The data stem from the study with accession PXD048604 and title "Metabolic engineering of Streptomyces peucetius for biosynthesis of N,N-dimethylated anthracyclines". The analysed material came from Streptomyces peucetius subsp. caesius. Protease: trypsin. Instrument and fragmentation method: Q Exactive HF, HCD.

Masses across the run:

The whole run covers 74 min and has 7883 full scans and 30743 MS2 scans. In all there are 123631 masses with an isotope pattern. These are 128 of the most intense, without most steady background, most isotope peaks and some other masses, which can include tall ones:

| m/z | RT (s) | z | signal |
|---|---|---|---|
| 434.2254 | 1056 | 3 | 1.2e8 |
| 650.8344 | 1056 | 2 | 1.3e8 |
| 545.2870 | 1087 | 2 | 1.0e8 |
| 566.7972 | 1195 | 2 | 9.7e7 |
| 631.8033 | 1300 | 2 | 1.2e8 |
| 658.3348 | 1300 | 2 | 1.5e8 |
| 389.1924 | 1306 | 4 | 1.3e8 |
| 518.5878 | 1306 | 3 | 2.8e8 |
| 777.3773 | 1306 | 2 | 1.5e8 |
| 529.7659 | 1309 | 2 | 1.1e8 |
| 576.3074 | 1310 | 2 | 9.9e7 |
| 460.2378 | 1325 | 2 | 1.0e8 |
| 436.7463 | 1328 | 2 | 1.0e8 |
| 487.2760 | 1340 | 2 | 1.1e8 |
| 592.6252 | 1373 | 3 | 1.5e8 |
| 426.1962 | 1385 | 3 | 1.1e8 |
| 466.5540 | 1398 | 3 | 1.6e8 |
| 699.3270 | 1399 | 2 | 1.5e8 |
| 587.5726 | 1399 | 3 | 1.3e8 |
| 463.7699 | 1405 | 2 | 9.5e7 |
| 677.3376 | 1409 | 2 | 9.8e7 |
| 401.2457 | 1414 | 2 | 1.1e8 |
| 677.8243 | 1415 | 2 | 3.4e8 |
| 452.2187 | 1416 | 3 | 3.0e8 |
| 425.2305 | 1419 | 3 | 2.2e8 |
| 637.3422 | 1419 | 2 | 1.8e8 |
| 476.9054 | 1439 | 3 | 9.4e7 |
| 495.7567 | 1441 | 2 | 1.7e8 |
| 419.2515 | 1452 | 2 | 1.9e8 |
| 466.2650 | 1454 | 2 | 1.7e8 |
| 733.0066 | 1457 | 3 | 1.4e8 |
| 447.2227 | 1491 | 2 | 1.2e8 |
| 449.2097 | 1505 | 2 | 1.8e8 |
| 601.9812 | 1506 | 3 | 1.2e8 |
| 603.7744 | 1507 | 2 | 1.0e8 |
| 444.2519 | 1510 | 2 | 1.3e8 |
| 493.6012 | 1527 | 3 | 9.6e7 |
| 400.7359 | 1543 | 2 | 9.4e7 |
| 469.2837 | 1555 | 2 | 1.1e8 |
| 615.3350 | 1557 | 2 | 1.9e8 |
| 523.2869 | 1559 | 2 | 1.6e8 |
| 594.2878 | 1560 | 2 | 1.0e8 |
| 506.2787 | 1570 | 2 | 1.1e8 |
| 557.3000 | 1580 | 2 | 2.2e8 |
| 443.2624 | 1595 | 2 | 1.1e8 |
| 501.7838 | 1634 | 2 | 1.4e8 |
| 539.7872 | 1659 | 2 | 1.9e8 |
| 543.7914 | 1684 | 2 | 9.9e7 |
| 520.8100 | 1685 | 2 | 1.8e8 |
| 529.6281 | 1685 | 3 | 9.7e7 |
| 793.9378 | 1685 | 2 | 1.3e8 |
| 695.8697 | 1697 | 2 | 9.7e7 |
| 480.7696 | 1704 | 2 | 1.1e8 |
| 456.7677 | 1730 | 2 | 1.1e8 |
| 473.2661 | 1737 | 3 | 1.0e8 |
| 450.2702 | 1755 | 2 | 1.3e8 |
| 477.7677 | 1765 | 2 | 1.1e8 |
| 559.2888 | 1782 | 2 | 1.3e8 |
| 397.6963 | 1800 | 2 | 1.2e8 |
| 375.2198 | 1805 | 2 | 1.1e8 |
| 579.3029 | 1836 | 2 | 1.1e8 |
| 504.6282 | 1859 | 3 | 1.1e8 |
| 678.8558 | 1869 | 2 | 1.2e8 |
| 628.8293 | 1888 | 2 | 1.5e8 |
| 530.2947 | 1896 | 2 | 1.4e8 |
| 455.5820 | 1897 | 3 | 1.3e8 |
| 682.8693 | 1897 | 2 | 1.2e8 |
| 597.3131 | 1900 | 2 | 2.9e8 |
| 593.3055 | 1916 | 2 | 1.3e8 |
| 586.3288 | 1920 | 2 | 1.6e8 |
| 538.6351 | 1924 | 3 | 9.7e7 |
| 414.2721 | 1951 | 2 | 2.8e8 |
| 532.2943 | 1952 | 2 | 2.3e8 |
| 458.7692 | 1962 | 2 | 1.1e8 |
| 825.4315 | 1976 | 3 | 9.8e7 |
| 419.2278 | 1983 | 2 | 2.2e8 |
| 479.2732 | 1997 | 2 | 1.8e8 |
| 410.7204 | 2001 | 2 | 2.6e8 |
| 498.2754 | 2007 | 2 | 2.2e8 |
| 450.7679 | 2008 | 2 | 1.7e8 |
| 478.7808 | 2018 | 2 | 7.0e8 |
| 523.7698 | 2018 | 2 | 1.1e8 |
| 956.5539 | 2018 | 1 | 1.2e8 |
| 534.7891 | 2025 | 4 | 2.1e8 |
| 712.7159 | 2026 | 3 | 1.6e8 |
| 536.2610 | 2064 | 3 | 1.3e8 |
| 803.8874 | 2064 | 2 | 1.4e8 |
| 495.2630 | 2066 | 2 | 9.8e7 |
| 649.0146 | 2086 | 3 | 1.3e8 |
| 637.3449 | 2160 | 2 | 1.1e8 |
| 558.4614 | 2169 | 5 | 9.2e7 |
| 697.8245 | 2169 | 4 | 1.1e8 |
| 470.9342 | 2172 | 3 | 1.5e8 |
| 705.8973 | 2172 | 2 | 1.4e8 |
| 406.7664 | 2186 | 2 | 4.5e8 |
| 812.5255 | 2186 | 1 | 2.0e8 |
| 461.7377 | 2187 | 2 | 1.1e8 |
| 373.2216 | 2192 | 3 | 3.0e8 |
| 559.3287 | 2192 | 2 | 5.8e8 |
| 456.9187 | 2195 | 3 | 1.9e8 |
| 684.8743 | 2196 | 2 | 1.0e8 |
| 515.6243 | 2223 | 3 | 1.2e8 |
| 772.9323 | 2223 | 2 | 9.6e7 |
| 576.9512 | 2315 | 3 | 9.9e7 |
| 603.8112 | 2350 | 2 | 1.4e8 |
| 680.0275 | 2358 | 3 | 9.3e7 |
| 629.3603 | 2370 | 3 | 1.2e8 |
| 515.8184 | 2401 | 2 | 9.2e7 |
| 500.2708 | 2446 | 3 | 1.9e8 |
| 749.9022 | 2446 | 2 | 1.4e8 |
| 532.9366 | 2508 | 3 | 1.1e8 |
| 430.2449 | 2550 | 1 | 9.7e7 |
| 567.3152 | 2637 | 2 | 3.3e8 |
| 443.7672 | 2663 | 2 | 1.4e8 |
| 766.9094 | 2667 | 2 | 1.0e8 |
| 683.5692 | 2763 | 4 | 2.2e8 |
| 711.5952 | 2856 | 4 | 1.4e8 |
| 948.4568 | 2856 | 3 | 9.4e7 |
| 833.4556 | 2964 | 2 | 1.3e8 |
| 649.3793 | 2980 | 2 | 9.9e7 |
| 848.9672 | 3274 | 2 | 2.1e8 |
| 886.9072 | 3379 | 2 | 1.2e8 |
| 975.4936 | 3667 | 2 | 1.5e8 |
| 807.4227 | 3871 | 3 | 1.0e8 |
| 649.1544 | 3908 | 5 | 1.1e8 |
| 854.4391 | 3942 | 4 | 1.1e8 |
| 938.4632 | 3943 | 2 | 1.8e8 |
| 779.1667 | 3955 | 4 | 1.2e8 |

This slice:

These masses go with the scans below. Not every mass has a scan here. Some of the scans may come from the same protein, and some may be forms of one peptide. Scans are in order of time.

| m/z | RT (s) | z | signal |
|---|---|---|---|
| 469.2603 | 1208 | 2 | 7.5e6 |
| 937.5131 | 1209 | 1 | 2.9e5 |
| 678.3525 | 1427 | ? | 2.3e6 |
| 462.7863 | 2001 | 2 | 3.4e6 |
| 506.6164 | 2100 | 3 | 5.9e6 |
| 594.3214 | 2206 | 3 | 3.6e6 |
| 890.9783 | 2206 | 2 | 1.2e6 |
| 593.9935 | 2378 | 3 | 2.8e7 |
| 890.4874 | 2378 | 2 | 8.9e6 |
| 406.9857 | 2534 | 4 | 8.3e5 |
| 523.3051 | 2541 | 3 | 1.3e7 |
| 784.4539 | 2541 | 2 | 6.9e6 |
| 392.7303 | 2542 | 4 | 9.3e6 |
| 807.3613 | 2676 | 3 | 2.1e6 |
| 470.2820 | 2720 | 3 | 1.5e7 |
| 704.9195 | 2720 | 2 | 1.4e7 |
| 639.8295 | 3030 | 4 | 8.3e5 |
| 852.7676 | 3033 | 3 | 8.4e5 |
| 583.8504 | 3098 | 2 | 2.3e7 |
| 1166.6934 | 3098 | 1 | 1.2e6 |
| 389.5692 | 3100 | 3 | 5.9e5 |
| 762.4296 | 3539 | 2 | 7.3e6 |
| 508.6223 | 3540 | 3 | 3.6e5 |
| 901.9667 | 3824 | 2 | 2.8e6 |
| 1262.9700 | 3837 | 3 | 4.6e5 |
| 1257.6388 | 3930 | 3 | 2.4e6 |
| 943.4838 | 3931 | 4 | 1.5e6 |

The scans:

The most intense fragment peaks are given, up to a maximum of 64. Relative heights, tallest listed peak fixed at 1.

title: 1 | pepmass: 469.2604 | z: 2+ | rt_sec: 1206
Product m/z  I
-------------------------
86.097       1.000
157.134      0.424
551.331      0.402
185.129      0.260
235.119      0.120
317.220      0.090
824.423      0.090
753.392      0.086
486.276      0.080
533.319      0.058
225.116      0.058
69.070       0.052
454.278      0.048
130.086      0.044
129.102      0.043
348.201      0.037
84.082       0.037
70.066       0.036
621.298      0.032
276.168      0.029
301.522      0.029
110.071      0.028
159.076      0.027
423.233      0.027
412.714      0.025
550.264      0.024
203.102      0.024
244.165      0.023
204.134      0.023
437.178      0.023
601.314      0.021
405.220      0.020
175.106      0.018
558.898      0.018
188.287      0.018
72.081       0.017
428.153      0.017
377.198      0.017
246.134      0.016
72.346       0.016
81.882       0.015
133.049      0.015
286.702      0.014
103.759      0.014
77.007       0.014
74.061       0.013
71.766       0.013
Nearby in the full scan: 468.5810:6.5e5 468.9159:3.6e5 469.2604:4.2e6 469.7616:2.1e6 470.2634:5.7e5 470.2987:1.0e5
Peak annotations:
mz,ion
204.134,y2
317.220,y3
454.278,y4
551.331,y5
276.168,y5²⁺
753.392,y7
377.198,y7²⁺
824.423,y8
412.714,y8²⁺
185.129,b2
621.298,b6
129.102,y1-H2O
130.086,y1-NH3
157.134,a2
244.165,a3
159.076,int(AS)
235.119,int(PH)
348.201,int(PHL)
437.178,int(SDPH)
70.066,imm P
84.082,imm K-NH3
86.097,imm L/I
110.071,imm H
Peptide: IASDPHLGK
ID confidence: 0.99
Competing matches: none close
From: Elongation factor G (fusA, A0ABY6IAE1)

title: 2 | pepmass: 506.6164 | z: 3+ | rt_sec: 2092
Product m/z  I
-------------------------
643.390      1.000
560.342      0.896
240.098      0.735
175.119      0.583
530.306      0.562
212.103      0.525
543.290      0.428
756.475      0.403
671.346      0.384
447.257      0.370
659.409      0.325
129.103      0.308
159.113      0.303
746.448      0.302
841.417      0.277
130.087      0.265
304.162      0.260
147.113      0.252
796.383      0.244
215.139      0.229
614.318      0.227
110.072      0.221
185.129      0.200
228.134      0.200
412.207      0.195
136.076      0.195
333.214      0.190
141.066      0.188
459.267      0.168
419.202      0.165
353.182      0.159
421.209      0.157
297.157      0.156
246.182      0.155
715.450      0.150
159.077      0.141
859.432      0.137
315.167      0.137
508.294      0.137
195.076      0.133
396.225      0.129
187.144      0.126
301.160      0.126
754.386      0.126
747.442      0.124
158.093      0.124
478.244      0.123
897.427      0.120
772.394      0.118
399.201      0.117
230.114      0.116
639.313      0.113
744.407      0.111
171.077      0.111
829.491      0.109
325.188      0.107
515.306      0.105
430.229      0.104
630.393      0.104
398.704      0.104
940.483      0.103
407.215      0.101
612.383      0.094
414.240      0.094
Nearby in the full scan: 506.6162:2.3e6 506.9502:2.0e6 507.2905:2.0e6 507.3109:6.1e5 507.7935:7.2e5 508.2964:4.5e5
Peak annotations:
mz,ion
147.113,y1
246.182,y2
333.214,y3
447.257,y4
560.342,y5
659.409,y6
746.448,y7
301.160,b3
414.240,b4
543.290,b5
671.346,b7
772.394,b8
859.432,b9
129.103,y1-H2O
130.087,y1-NH3
430.229,y4-NH3
754.386,b8-H2O
841.417,b9-H2O
421.209,b9-H2O²⁺
940.483,b10-H2O
212.103,int(AGT-H2O)
230.114,int(AGT)
297.157,int(LNS-H2O)
315.167,int(LNS)
Peptide: SGRLEAGTSVLNSVK
ID confidence: 0.99
Competing matches: none close
From: Elongation factor G (fusA, A0ABY6IAE1)

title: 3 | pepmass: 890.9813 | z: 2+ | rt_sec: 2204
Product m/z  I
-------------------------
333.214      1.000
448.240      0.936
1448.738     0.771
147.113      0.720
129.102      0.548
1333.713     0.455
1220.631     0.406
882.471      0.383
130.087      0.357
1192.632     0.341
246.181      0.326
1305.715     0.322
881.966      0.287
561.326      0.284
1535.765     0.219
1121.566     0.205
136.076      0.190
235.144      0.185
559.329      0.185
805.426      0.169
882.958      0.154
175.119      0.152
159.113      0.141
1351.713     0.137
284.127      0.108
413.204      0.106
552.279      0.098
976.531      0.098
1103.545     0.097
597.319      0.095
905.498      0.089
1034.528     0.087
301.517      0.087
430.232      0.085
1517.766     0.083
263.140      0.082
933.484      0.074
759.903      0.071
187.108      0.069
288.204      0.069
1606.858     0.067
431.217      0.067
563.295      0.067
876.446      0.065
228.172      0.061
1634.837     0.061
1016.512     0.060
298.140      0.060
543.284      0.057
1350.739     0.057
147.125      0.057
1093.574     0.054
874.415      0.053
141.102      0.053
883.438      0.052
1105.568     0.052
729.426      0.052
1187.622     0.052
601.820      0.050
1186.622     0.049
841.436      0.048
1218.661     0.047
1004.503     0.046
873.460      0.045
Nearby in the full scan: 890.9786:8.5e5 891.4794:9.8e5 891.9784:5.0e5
Compared with scan 2, the neutral mass is about 263.12 Da heavier. Recurring here: scan 2's y1, y2 and y3.
Peak annotations:
mz,ion
147.113,y1
246.181,y2
333.214,y3
448.240,y4
561.326,y5
905.498,y9
976.531,y10
1105.568,y11
1218.661,y12
759.903,y15²⁺
841.436,y16²⁺
263.140,b2
563.295,b5
805.426,b7
933.484,b9
1034.528,b10
1121.566,b11
1220.631,b12
1333.713,b13
1448.738,b14
1535.765,b15
1634.837,b16
129.102,y1-H2O
130.087,y1-NH3
228.172,y2-H2O
430.232,y4-H2O
431.217,y4-NH3
1016.512,b10-H2O
1103.545,b11-H2O
552.279,b11-H2O²⁺
601.820,b12-H2O²⁺
1517.766,b15-H2O
235.144,a2
1192.632,a12
1305.715,a13
881.966,parent-H2O²⁺
882.471,parent-NH3²⁺
159.113,int(SV-CO)
187.108,int(SV)
136.076,imm Y
Peptide: VYSGRLEAGTSVLN[+0.9840]SVK
ID confidence: 0.99
Competing matches: none close
From: Elongation factor G (fusA, A0ABY6IAE1)

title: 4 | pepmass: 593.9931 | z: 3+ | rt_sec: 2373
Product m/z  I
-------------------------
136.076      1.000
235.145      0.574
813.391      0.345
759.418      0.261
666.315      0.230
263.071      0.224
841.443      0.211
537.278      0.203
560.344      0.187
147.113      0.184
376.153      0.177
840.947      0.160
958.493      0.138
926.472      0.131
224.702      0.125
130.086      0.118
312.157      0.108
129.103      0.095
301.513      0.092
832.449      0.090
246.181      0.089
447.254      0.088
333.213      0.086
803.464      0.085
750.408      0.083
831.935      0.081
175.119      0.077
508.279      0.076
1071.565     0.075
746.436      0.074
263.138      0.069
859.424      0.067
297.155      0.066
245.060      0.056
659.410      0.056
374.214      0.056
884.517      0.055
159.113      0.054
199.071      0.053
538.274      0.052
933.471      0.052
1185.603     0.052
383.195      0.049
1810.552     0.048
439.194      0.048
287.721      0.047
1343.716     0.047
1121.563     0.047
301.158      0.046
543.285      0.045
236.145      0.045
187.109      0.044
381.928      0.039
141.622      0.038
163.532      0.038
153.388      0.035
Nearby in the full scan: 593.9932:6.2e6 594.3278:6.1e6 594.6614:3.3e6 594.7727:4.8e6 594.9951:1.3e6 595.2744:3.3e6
Against scan 3, this peptide measures about 0.99 Da lighter. Shared peaks include that scan's b2, b9, b11, y1, y2 and y3. Moved by the same mass, divided by the ion's charge: scan 3's y4 to 447.254, y5 to 560.344, y15²⁺ to 759.418, y16²⁺ to 840.947.
Peak annotations:
mz,ion
147.113,y1
246.181,y2
333.213,y3
447.254,y4
560.344,y5
659.410,y6
746.436,y7
759.418,y15²⁺
840.947,y16²⁺
263.138,b2
933.471,b9
1121.563,b11
129.103,y1-H2O
130.086,y1-NH3
750.408,y15-H2O²⁺
831.935,y16-H2O²⁺
832.449,y16-NH3²⁺
859.424,b8-NH3
235.145,a2
159.113,int(SV-CO)
187.109,int(SV)
136.076,imm Y
841.443,y16²⁺+i
Peptide: VYSGRLEAGTSVLNSVK
ID confidence: 0.98
Competing matches: none close
From: Elongation factor G (fusA, A0ABY6IAE1)
Likely also present: M[+15.9949]DLFEYQAR [z=2] - y1 175.119, b2 263.071, y3 374.214, b3 376.153, y4 537.278, y6 813.391, y7 926.472

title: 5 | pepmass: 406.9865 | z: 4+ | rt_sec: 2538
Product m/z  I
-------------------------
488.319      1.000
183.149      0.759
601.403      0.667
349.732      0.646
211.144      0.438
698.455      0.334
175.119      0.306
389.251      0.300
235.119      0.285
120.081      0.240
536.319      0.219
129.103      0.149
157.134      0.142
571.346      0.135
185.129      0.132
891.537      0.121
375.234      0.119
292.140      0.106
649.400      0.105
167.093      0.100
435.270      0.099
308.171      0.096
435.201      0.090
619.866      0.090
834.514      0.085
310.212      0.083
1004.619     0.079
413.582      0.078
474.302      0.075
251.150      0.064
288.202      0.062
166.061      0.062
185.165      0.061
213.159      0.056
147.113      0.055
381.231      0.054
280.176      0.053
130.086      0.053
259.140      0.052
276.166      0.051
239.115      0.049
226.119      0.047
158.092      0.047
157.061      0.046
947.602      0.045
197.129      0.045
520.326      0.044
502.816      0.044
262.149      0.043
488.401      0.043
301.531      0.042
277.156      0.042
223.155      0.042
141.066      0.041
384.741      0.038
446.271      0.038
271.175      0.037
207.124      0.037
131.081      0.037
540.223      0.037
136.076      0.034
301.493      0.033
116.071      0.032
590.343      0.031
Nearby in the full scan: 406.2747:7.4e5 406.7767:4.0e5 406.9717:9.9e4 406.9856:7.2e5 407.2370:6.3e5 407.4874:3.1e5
Relative to scan 1, the neutral mass is about 687.41 Da heavier. Shared peaks include scan 1's b2. Shifted by that mass, divided by the ion's charge: that scan's y2 to 891.537 (y7 here), y3 to 1004.619 (y8 here), y5²⁺ to 619.866 (y10²⁺ here).
Peak annotations:
mz,ion
175.119,y1
288.202,y2
435.270,y3
536.319,y4
649.400,y5
834.514,y6
891.537,y7
446.271,y7²⁺
1004.619,y8
502.816,y8²⁺
571.346,y9²⁺
381.231,y9³⁺
619.866,y10²⁺
413.582,y10³⁺
185.129,b2
158.092,y1-NH3
271.175,y2-NH3
157.134,a2
308.171,int(HLG)
590.343,int(PHLGK[+57.0215])
120.081,imm F
Peptide: IASDPHLGK[+57.0215]LTFIR
ID confidence: 0.70
Competing matches: none close
From: Elongation factor G (fusA, A0ABY6IAE1), if the peptide is right

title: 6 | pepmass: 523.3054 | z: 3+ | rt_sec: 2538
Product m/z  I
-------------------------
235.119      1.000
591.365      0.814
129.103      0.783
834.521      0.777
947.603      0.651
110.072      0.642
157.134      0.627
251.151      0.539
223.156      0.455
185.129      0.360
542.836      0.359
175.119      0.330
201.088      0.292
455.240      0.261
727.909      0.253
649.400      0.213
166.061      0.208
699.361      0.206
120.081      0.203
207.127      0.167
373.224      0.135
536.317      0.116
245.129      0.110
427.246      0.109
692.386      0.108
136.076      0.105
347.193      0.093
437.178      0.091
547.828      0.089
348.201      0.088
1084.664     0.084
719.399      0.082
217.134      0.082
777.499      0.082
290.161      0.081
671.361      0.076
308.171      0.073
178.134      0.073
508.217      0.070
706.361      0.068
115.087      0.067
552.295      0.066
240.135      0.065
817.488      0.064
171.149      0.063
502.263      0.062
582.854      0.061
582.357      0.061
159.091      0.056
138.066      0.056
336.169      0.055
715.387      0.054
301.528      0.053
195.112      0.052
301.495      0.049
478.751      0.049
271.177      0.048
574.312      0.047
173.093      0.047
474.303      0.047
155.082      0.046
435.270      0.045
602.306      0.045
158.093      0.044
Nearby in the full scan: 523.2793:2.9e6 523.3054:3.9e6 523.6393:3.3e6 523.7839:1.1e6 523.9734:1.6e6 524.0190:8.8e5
Compared with scan 1, this peptide measures about 630.39 Da heavier. Shared peaks include that scan's b2. Shifted by that mass, divided by the ion's charge: that scan's y2 to 834.521 (y7 here), y3 to 947.603 (y8 here), y4 to 1084.664 (y9 here), y5²⁺ to 591.365 (y10²⁺ here), y7²⁺ to 692.386 (y12²⁺ here).
Peak annotations:
mz,ion
175.119,y1
435.270,y3
536.317,y4
649.400,y5
777.499,y6
834.521,y7
947.603,y8
474.303,y8²⁺
1084.664,y9
542.836,y9²⁺
591.365,y10²⁺
692.386,y12²⁺
727.909,y13²⁺
185.129,b2
158.093,y1-NH3
271.177,y2-NH3
817.488,y7-NH3
582.357,y10-H2O²⁺
582.854,y10-NH3²⁺
719.399,y13-NH3²⁺
157.134,a2
235.119,int(PH)
348.201,int(PHL)
437.178,int(SDPH)
110.072,imm H
120.081,imm F
Peptide: IASDPHLGKLTFIR
ID confidence: 0.99
Competing matches: none close
From: Elongation factor G (fusA, A0ABY6IAE1)
Likely also present: HLGFPFKEA [z=2] - b2 251.151, b3 308.171, y3 347.193, b4 455.240, b5 552.295, b6 699.361

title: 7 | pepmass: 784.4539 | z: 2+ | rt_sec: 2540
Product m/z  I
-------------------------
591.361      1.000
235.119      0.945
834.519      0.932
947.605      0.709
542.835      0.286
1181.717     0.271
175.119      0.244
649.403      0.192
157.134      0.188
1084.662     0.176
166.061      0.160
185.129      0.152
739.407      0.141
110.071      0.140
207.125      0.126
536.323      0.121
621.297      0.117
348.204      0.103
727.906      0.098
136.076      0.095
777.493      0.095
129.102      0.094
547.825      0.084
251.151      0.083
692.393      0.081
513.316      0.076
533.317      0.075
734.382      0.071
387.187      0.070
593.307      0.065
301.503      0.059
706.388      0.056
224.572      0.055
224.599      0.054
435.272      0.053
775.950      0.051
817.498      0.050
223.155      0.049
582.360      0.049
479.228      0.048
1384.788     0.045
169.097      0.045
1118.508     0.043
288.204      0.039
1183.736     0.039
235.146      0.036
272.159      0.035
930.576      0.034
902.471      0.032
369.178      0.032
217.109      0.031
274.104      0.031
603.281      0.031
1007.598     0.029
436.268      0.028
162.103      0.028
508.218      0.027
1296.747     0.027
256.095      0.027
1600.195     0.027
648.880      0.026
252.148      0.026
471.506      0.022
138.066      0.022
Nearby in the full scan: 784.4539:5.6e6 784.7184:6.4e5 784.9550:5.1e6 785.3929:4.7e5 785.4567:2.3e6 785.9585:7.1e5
The same neutral mass as scan 6, at another charge and at about the same time. Recurring here: scan 6's y6, y7, y8, y9, y9²⁺, y10²⁺, y12²⁺ and y13²⁺.
Peak annotations:
mz,ion
175.119,y1
288.204,y2
435.272,y3
536.323,y4
649.403,y5
777.493,y6
834.519,y7
947.605,y8
1084.662,y9
542.835,y9²⁺
1181.717,y10
591.361,y10²⁺
1296.747,y11
648.880,y11²⁺
692.393,y12²⁺
727.906,y13²⁺
185.129,b2
272.159,b3
387.187,b4
621.297,b6
734.382,b7
817.498,y7-NH3
930.576,y8-NH3
582.360,y10-H2O²⁺
369.178,b4-H2O
603.281,b6-H2O
902.471,b9-NH3
157.134,a2
593.307,a6
706.388,a7
207.125,int(PH-CO)
223.155,int(HL-CO)
235.119,int(PH)
251.151,int(HL)
256.095,int(ASD-H2O)
274.104,int(ASD)
348.204,int(PHL)
436.268,int(HLGK)
533.317,int(PHLGK)
110.071,imm H
Peptide: IASDPHLGKLTFIR
ID confidence: 0.99
Competing matches: none close
From: Elongation factor G (fusA, A0ABY6IAE1)

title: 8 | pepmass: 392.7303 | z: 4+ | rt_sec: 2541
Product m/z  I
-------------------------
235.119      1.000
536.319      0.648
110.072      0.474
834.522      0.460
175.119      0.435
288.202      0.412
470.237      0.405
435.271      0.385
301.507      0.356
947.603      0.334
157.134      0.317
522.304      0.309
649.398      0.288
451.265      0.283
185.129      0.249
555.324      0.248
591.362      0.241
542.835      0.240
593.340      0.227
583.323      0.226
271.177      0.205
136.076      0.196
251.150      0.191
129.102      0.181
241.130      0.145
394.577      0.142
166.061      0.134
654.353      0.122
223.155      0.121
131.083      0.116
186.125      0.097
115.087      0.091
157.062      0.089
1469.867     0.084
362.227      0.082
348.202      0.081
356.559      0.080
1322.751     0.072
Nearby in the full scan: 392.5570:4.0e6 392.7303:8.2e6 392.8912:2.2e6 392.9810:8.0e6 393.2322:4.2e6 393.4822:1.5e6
Same neutral mass as scan 7, in a different charge state and at about the same time. Recurring here: that scan's y2, y3, y4, y5, y7, y8, y9²⁺ and y10²⁺.
Peak annotations:
mz,ion
175.119,y1
288.202,y2
435.271,y3
536.319,y4
649.398,y5
834.522,y7
947.603,y8
542.835,y9²⁺
362.227,y9³⁺
591.362,y10²⁺
394.577,y10³⁺
185.129,b2
271.177,y2-NH3
157.134,a2
186.125,int(GK)
223.155,int(HL-CO)
235.119,int(PH)
251.150,int(HL)
348.202,int(PHL)
110.072,imm H
Peptide: IASDPHLGKLTFIR
ID confidence: 0.99
Competing matches: none close
From: Elongation factor G (fusA, A0ABY6IAE1)

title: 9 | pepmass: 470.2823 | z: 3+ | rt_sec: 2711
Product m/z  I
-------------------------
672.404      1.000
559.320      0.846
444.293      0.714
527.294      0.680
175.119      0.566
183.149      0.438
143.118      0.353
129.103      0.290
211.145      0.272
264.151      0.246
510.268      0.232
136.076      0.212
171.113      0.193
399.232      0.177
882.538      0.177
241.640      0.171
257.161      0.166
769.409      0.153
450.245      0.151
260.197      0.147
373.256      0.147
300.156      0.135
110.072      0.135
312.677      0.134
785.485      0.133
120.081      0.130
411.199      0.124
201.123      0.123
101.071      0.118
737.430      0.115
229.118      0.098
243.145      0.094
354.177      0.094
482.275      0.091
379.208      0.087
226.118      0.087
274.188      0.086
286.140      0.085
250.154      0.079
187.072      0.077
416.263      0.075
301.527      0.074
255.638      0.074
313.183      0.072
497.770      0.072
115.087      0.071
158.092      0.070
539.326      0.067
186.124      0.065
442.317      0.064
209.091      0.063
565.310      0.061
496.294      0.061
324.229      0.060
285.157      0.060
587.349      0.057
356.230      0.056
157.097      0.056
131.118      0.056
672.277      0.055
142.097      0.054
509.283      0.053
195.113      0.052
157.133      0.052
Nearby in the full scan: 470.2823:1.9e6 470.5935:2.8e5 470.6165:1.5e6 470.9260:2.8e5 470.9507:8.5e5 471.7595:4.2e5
Peak annotations:
mz,ion
175.119,y1
274.188,y2
373.256,y3
444.293,y4
559.320,y5
672.404,y6
785.485,y7
882.538,y8
243.145,b2
399.232,b4
527.294,b5
264.151,b5²⁺
312.677,b6²⁺
737.430,b7
158.092,y1-NH3
257.161,y2-NH3
356.230,y3-NH3
226.118,b2-NH3
509.283,b5-H2O
510.268,b5-NH3
255.638,b5-NH3²⁺
129.103,int(GV-CO)
143.118,int(AV-CO)
157.097,int(GV)
171.113,int(AV)
183.149,int(PL-CO)
186.124,int(KG)
187.072,int(DA)
201.123,int(LD-CO)
211.145,int(PL)
229.118,int(LD)
285.157,int(GVQ)
286.140,int(DAV)
300.156,int(LDA)
324.229,int(PLL)
101.071,imm Q
Peptide: NKGVQPLLDAVVR
ID confidence: 0.99
Competing matches: none close
From: Elongation factor G (fusA, A0ABY6IAE1)

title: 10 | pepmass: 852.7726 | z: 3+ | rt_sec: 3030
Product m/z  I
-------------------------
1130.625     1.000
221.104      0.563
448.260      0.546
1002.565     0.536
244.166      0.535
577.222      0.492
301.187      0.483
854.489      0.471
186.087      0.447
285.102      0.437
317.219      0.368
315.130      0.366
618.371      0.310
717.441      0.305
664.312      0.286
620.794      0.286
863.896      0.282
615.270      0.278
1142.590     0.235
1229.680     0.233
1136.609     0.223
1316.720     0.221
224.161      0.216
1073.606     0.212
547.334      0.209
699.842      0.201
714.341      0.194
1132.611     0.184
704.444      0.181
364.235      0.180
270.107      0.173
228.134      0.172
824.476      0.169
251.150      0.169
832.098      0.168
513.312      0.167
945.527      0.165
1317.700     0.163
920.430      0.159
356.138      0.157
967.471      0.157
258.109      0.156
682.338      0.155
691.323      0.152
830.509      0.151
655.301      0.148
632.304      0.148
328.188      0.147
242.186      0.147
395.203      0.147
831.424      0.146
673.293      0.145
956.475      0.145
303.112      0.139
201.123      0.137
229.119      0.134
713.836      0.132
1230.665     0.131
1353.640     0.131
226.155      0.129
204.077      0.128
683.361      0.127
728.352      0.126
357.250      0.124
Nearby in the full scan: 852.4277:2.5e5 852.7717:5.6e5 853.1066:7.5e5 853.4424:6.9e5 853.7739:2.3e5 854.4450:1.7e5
Peak annotations:
mz,ion
317.219,y3
448.260,y4
547.334,y5
618.371,y6
717.441,y7
830.509,y8
945.527,y9
1002.565,y10
1073.606,y11
1130.625,y12
1229.680,y13
1316.720,y14
1136.609,y22²⁺
285.102,b2
356.138,b3
620.794,b10²⁺
664.312,b11²⁺
713.836,b12²⁺
863.896,b16²⁺
920.430,b17²⁺
242.186,y2-H2O
221.104,b2-CH4SO
655.301,b11-H2O²⁺
186.087,int(AN)
201.123,int(ID-CO)
228.134,int(VGA)
229.119,int(ID)
328.188,int(DIV)
714.341,b12²⁺+i
Peptide: M[+15.9949]HANKREEIDSVGAGDIVAVMGLK
ID confidence: 0.99
Competing matches: none close
From: Elongation factor G (fusA, A0ABY6IAE1)

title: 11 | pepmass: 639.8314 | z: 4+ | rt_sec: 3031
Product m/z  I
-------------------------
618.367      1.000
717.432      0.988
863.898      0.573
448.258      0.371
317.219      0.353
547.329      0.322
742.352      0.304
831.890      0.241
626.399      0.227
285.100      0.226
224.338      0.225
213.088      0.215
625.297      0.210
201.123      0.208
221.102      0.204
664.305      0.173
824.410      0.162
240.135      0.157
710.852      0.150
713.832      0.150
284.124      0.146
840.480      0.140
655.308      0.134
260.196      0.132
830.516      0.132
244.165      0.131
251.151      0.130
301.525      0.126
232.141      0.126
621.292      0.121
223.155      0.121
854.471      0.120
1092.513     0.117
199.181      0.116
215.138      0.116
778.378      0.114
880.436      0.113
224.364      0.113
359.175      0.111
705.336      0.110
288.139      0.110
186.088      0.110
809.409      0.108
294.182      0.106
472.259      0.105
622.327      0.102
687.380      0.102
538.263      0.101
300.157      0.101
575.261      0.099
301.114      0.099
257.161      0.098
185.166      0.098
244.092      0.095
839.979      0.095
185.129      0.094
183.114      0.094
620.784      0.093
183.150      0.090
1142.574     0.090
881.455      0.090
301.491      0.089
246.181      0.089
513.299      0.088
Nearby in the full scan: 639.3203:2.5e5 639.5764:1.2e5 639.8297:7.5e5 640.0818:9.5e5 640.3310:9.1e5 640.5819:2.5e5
The same neutral mass as scan 10, in a different charge state and at about the same time. The peaks in common include scan 10's b12²⁺, b16²⁺, y3, y4, y5, y6, y7 and y8.
Peak annotations:
mz,ion
260.196,y2
317.219,y3
448.258,y4
547.329,y5
618.367,y6
717.432,y7
830.516,y8
285.100,b2
620.784,b10²⁺
664.305,b11²⁺
713.832,b12²⁺
742.352,b13²⁺
863.898,b16²⁺
221.102,b2-CH4SO
655.308,b11-H2O²⁺
705.336,b12-NH3²⁺
186.088,int(AN)
244.092,int(AGD)
288.139,int(VMG)
301.114,int(GAGD)
359.175,int(AVMG)
Peptide: M[+15.9949]HANKREEIDSVGAGDIVAVMGLK
ID confidence: 0.99
Competing matches: none close
From: Elongation factor G (fusA, A0ABY6IAE1)

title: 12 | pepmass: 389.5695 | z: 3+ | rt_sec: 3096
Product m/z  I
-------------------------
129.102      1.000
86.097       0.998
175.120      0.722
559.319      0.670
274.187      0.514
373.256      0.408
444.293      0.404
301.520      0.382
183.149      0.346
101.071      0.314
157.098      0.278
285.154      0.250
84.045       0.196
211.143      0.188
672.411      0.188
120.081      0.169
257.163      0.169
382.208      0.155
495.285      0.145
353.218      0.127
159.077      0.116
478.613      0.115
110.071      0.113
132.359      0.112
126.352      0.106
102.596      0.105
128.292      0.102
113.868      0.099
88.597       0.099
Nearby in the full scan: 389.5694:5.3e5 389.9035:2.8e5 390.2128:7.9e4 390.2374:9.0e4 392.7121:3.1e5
Against scan 9, this peptide measures about 242.14 Da lighter. Recurring here: that scan's y1, y2, y3, y4, y5 and y6. Moved by the same mass: that scan's b4 to 157.098 (b2 here), b5 to 285.154 (b3 here), b7 to 495.285 (b5 here).
Peak annotations:
mz,ion
175.120,y1
274.187,y2
373.256,y3
444.293,y4
559.319,y5
672.411,y6
157.098,b2
285.154,b3
382.208,b4
495.285,b5
129.102,a2
257.163,a3
183.149,int(PL-CO)
211.143,int(PL)
84.045,imm Q-NH3
86.097,imm L/I
101.071,imm Q
Peptide: GVQPLLDAVVR
ID confidence: 0.99
Competing matches: none close
From: Elongation factor G (fusA, A0ABY6IAE1)

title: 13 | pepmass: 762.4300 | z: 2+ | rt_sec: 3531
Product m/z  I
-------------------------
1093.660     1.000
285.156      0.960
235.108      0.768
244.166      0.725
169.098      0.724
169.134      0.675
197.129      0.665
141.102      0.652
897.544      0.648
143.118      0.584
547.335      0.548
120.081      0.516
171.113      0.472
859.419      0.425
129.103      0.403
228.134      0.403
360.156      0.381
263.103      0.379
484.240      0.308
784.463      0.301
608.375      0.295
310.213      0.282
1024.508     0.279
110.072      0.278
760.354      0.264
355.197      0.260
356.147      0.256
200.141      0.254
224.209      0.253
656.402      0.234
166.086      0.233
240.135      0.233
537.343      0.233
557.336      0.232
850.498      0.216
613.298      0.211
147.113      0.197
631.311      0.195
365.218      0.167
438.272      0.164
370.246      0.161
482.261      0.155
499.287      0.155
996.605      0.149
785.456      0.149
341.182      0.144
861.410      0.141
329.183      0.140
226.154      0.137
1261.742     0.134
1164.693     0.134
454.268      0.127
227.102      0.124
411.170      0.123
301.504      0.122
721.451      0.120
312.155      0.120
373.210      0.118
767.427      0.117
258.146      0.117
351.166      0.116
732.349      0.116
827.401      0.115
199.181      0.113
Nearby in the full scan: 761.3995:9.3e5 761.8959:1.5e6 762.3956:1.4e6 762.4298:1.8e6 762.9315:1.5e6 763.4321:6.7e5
Peak annotations:
mz,ion
147.113,y1
244.166,y2
373.210,y3
557.336,y5
656.402,y6
784.463,y7
897.544,y8
996.605,y9
1093.660,y10
547.335,y10²⁺
1164.693,y11
1261.742,y12
263.103,b2
360.156,b3
129.103,y1-H2O
226.154,y2-H2O
355.197,y3-H2O
767.427,y7-NH3
235.108,a2
310.213,int(PVI)
365.218,int(PAPV)
438.272,int(PVIQ)
537.343,int(PVIQV)
608.375,int(PVIQVA)
120.081,imm F
Peptide: DFPAPVIQVAIEPK
ID confidence: 0.99
Competing matches: none close
From: Elongation factor G (fusA, A0ABY6IAE1)

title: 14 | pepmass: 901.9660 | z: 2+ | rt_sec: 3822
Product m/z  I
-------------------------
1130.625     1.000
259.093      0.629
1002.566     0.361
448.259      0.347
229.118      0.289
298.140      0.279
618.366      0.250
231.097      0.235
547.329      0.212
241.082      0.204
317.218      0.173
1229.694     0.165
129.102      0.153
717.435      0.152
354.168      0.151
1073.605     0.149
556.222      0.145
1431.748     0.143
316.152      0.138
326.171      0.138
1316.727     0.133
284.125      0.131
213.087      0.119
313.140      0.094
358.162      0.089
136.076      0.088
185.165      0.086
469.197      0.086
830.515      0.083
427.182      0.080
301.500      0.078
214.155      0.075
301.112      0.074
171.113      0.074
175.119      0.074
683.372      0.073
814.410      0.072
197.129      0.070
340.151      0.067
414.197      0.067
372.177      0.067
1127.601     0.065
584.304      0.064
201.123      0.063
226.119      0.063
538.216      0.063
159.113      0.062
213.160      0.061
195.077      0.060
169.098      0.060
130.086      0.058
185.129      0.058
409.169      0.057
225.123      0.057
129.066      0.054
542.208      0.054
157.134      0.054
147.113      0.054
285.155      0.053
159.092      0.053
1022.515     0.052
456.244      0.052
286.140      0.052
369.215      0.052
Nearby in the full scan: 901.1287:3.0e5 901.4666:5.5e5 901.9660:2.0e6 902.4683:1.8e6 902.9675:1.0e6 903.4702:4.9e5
Against scan 10, this peptide measures about 753.38 Da lighter. The peaks in common include that scan's y6, y7, y8, y10, y11, y12, y13 and y14.
Peak annotations:
mz,ion
147.113,y1
317.218,y3
448.259,y4
547.329,y5
618.366,y6
717.435,y7
830.515,y8
1002.566,y10
1073.605,y11
1130.625,y12
1229.694,y13
1316.727,y14
1431.748,y15
259.093,b2
372.177,b3
129.102,y1-H2O
130.086,y1-NH3
241.082,b2-H2O
354.168,b3-H2O
469.197,b4-H2O
556.222,b5-H2O
231.097,a2
129.066,int(GA)
171.113,int(VA)
185.165,int(IV-CO)
201.123,int(ID-CO)
213.160,int(IV)
229.118,int(ID)
285.155,int(VGAG)
286.140,int(GDI)
298.140,int(IDS-H2O)
301.112,int(GAGD)
316.152,int(IDS)
340.151,int(EID-H2O)
358.162,int(EID)
Peptide: EEIDSVGAGDIVAVMGLK
ID confidence: 0.99
Competing matches: none close
From: Elongation factor G (fusA, A0ABY6IAE1)

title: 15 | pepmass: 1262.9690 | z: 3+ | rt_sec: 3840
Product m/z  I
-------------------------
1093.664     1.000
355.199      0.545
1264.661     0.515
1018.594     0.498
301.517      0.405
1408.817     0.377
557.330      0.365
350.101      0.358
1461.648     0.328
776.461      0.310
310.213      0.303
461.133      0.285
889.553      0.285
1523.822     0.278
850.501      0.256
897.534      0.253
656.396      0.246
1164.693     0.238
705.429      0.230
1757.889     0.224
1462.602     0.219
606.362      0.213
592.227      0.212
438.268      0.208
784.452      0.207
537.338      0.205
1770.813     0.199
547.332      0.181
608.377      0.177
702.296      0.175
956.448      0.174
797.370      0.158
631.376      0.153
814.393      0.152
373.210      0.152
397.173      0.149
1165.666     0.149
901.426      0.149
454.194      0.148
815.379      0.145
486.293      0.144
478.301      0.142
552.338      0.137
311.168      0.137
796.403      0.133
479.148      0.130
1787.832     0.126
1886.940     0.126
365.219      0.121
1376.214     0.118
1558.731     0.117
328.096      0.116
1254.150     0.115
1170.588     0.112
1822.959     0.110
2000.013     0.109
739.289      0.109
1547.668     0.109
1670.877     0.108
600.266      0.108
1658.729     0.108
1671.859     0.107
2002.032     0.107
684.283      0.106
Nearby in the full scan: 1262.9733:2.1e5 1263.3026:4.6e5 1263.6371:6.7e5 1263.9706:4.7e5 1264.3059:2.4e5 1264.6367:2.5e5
Compared with scan 13, the neutral mass is about 2263.04 Da heavier. The peaks in common include scan 13's y3, y5, y6, y7, y8, y10, y10²⁺ and y11.
Peak annotations:
mz,ion
373.210,y3
486.293,y4
557.330,y5
656.396,y6
784.452,y7
897.534,y8
1093.664,y10
547.332,y10²⁺
1164.693,y11
631.376,y12²⁺
1408.817,y13
1523.822,y14
1670.877,y15
1757.889,y16
1886.940,y17
2000.013,y18
1787.832,b16
355.199,y3-H2O
1822.959,y17-CH4SO
600.266,b6-H2O
702.296,b7-NH3
814.393,b8-H2O
815.379,b8-NH3
1770.813,b16-NH3
310.213,int(PVI)
311.168,int(NPV)
350.101,int(SM[+15.9949]D)
365.219,int(PAPV)
438.268,int(PVIQ)
478.301,int(PAPVI)
537.338,int(PVIQV)
552.338,int(PVILE)
606.362,int(PAPVIQ)
608.377,int(PVIQVA)
Peptide: QTTTGETLC[+57.0215]DEKNPVILESM[+15.9949]DFPAPVIQVAIEPK
ID confidence: 0.90
Competing matches: none close
From: Elongation factor G (fusA, A0ABY6IAE1)

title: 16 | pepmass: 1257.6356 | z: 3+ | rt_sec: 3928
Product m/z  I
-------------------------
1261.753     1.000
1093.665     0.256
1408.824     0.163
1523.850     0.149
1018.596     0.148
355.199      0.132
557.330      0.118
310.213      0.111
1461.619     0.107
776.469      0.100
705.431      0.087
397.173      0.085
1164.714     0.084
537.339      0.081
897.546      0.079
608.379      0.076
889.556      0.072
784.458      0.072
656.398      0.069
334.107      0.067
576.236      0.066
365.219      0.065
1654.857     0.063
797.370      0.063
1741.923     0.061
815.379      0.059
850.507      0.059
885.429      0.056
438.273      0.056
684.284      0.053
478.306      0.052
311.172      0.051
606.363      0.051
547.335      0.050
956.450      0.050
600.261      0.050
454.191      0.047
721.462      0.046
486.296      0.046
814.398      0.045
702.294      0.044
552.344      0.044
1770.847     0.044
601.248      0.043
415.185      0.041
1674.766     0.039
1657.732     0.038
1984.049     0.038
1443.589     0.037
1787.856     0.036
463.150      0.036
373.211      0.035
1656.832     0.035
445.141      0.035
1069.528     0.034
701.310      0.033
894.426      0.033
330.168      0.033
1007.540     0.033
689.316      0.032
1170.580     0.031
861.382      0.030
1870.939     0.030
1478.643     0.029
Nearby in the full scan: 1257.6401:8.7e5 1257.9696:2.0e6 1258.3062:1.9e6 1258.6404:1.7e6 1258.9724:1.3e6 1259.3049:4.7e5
Relative to scan 15, this peptide measures about 16.00 Da lighter. Shared peaks include that scan's y5, y6, y7, y8, y10, y10²⁺, y13 and y14. Shifted by that mass: scan 15's y16 to 1741.923, y18 to 1984.049.
Peak annotations:
mz,ion
373.211,y3
486.296,y4
557.330,y5
656.398,y6
784.458,y7
897.546,y8
1093.665,y10
547.335,y10²⁺
1261.753,y12
1408.824,y13
1523.850,y14
1741.923,y16
1984.049,y18
1478.643,b13
1674.766,b15
1787.856,b16
894.426,b16²⁺
355.199,y3-H2O
415.185,b4-NH3
600.261,b6-H2O
601.248,b6-NH3
701.310,b7-H2O
702.294,b7-NH3
814.398,b8-H2O
815.379,b8-NH3
1461.619,b13-NH3
1657.732,b15-NH3
885.429,b16-H2O²⁺
310.213,int(PVI)
311.172,int(NPV)
330.168,int(LES)
334.107,int(SMD)
365.219,int(PAPV)
438.273,int(PVIQ)
463.150,int(ESMD)
478.306,int(PAPVI)
537.339,int(PVIQV)
552.344,int(PVILE)
606.363,int(PAPVIQ)
608.379,int(PVIQVA)
Peptide: QTTTGETLC[+57.0215]DEKNPVILESMDFPAPVIQVAIEPK
ID confidence: 0.99
Competing matches: none close
From: Elongation factor G (fusA, A0ABY6IAE1)

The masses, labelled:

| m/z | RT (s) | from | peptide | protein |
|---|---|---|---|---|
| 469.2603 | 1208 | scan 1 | IASDPHLGK | fusA |
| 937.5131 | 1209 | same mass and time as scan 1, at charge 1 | IASDPHLGK | fusA |
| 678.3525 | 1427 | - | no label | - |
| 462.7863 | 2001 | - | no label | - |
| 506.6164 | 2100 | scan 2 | SGRLEAGTSVLNSVK | fusA |
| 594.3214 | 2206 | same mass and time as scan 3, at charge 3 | VYSGRLEAGTSVLN[+0.9840]SVK | fusA |
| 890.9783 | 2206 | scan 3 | VYSGRLEAGTSVLN[+0.9840]SVK | fusA |
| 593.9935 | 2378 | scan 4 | VYSGRLEAGTSVLNSVK | fusA |
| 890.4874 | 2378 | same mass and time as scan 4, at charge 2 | VYSGRLEAGTSVLNSVK | fusA |
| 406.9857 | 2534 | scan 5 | IASDPHLGK[+57.0215]LTFIR (uncertain) | fusA, if the peptide is right |
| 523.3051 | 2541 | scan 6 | IASDPHLGKLTFIR | fusA |
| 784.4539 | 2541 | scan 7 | IASDPHLGKLTFIR | fusA |
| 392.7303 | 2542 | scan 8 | IASDPHLGKLTFIR | fusA |
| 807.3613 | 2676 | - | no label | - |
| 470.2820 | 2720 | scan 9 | NKGVQPLLDAVVR | fusA |
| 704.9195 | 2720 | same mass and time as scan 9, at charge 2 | NKGVQPLLDAVVR | fusA |
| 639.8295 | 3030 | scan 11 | M[+15.9949]HANKREEIDSVGAGDIVAVMGLK | fusA |
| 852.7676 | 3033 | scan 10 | M[+15.9949]HANKREEIDSVGAGDIVAVMGLK | fusA |
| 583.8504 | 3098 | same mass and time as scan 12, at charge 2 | GVQPLLDAVVR | fusA |
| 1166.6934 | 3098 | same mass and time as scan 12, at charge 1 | GVQPLLDAVVR | fusA |
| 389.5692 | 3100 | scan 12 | GVQPLLDAVVR | fusA |
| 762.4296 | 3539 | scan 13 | DFPAPVIQVAIEPK | fusA |
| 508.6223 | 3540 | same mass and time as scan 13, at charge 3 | DFPAPVIQVAIEPK | fusA |
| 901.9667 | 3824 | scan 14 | EEIDSVGAGDIVAVMGLK | fusA |
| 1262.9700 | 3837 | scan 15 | QTTTGETLC[+57.0215]DEKNPVILESM[+15.9949]DFPAPVIQVAIEPK | fusA |
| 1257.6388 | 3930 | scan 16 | QTTTGETLC[+57.0215]DEKNPVILESMDFPAPVIQVAIEPK | fusA |
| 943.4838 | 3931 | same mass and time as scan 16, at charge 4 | QTTTGETLC[+57.0215]DEKNPVILESMDFPAPVIQVAIEPK | fusA |

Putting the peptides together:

- Scans 1, 2, 3, 4, 6, 7, 8, 9, 10, 11, 12, 13, 14, 15 and 16: 10 peptides of Elongation factor G (fusA, A0ABY6IAE1). These scans cover residues 277-289, 329-359 and 371-428 of its 708 residues. Scan 5 may belong here too.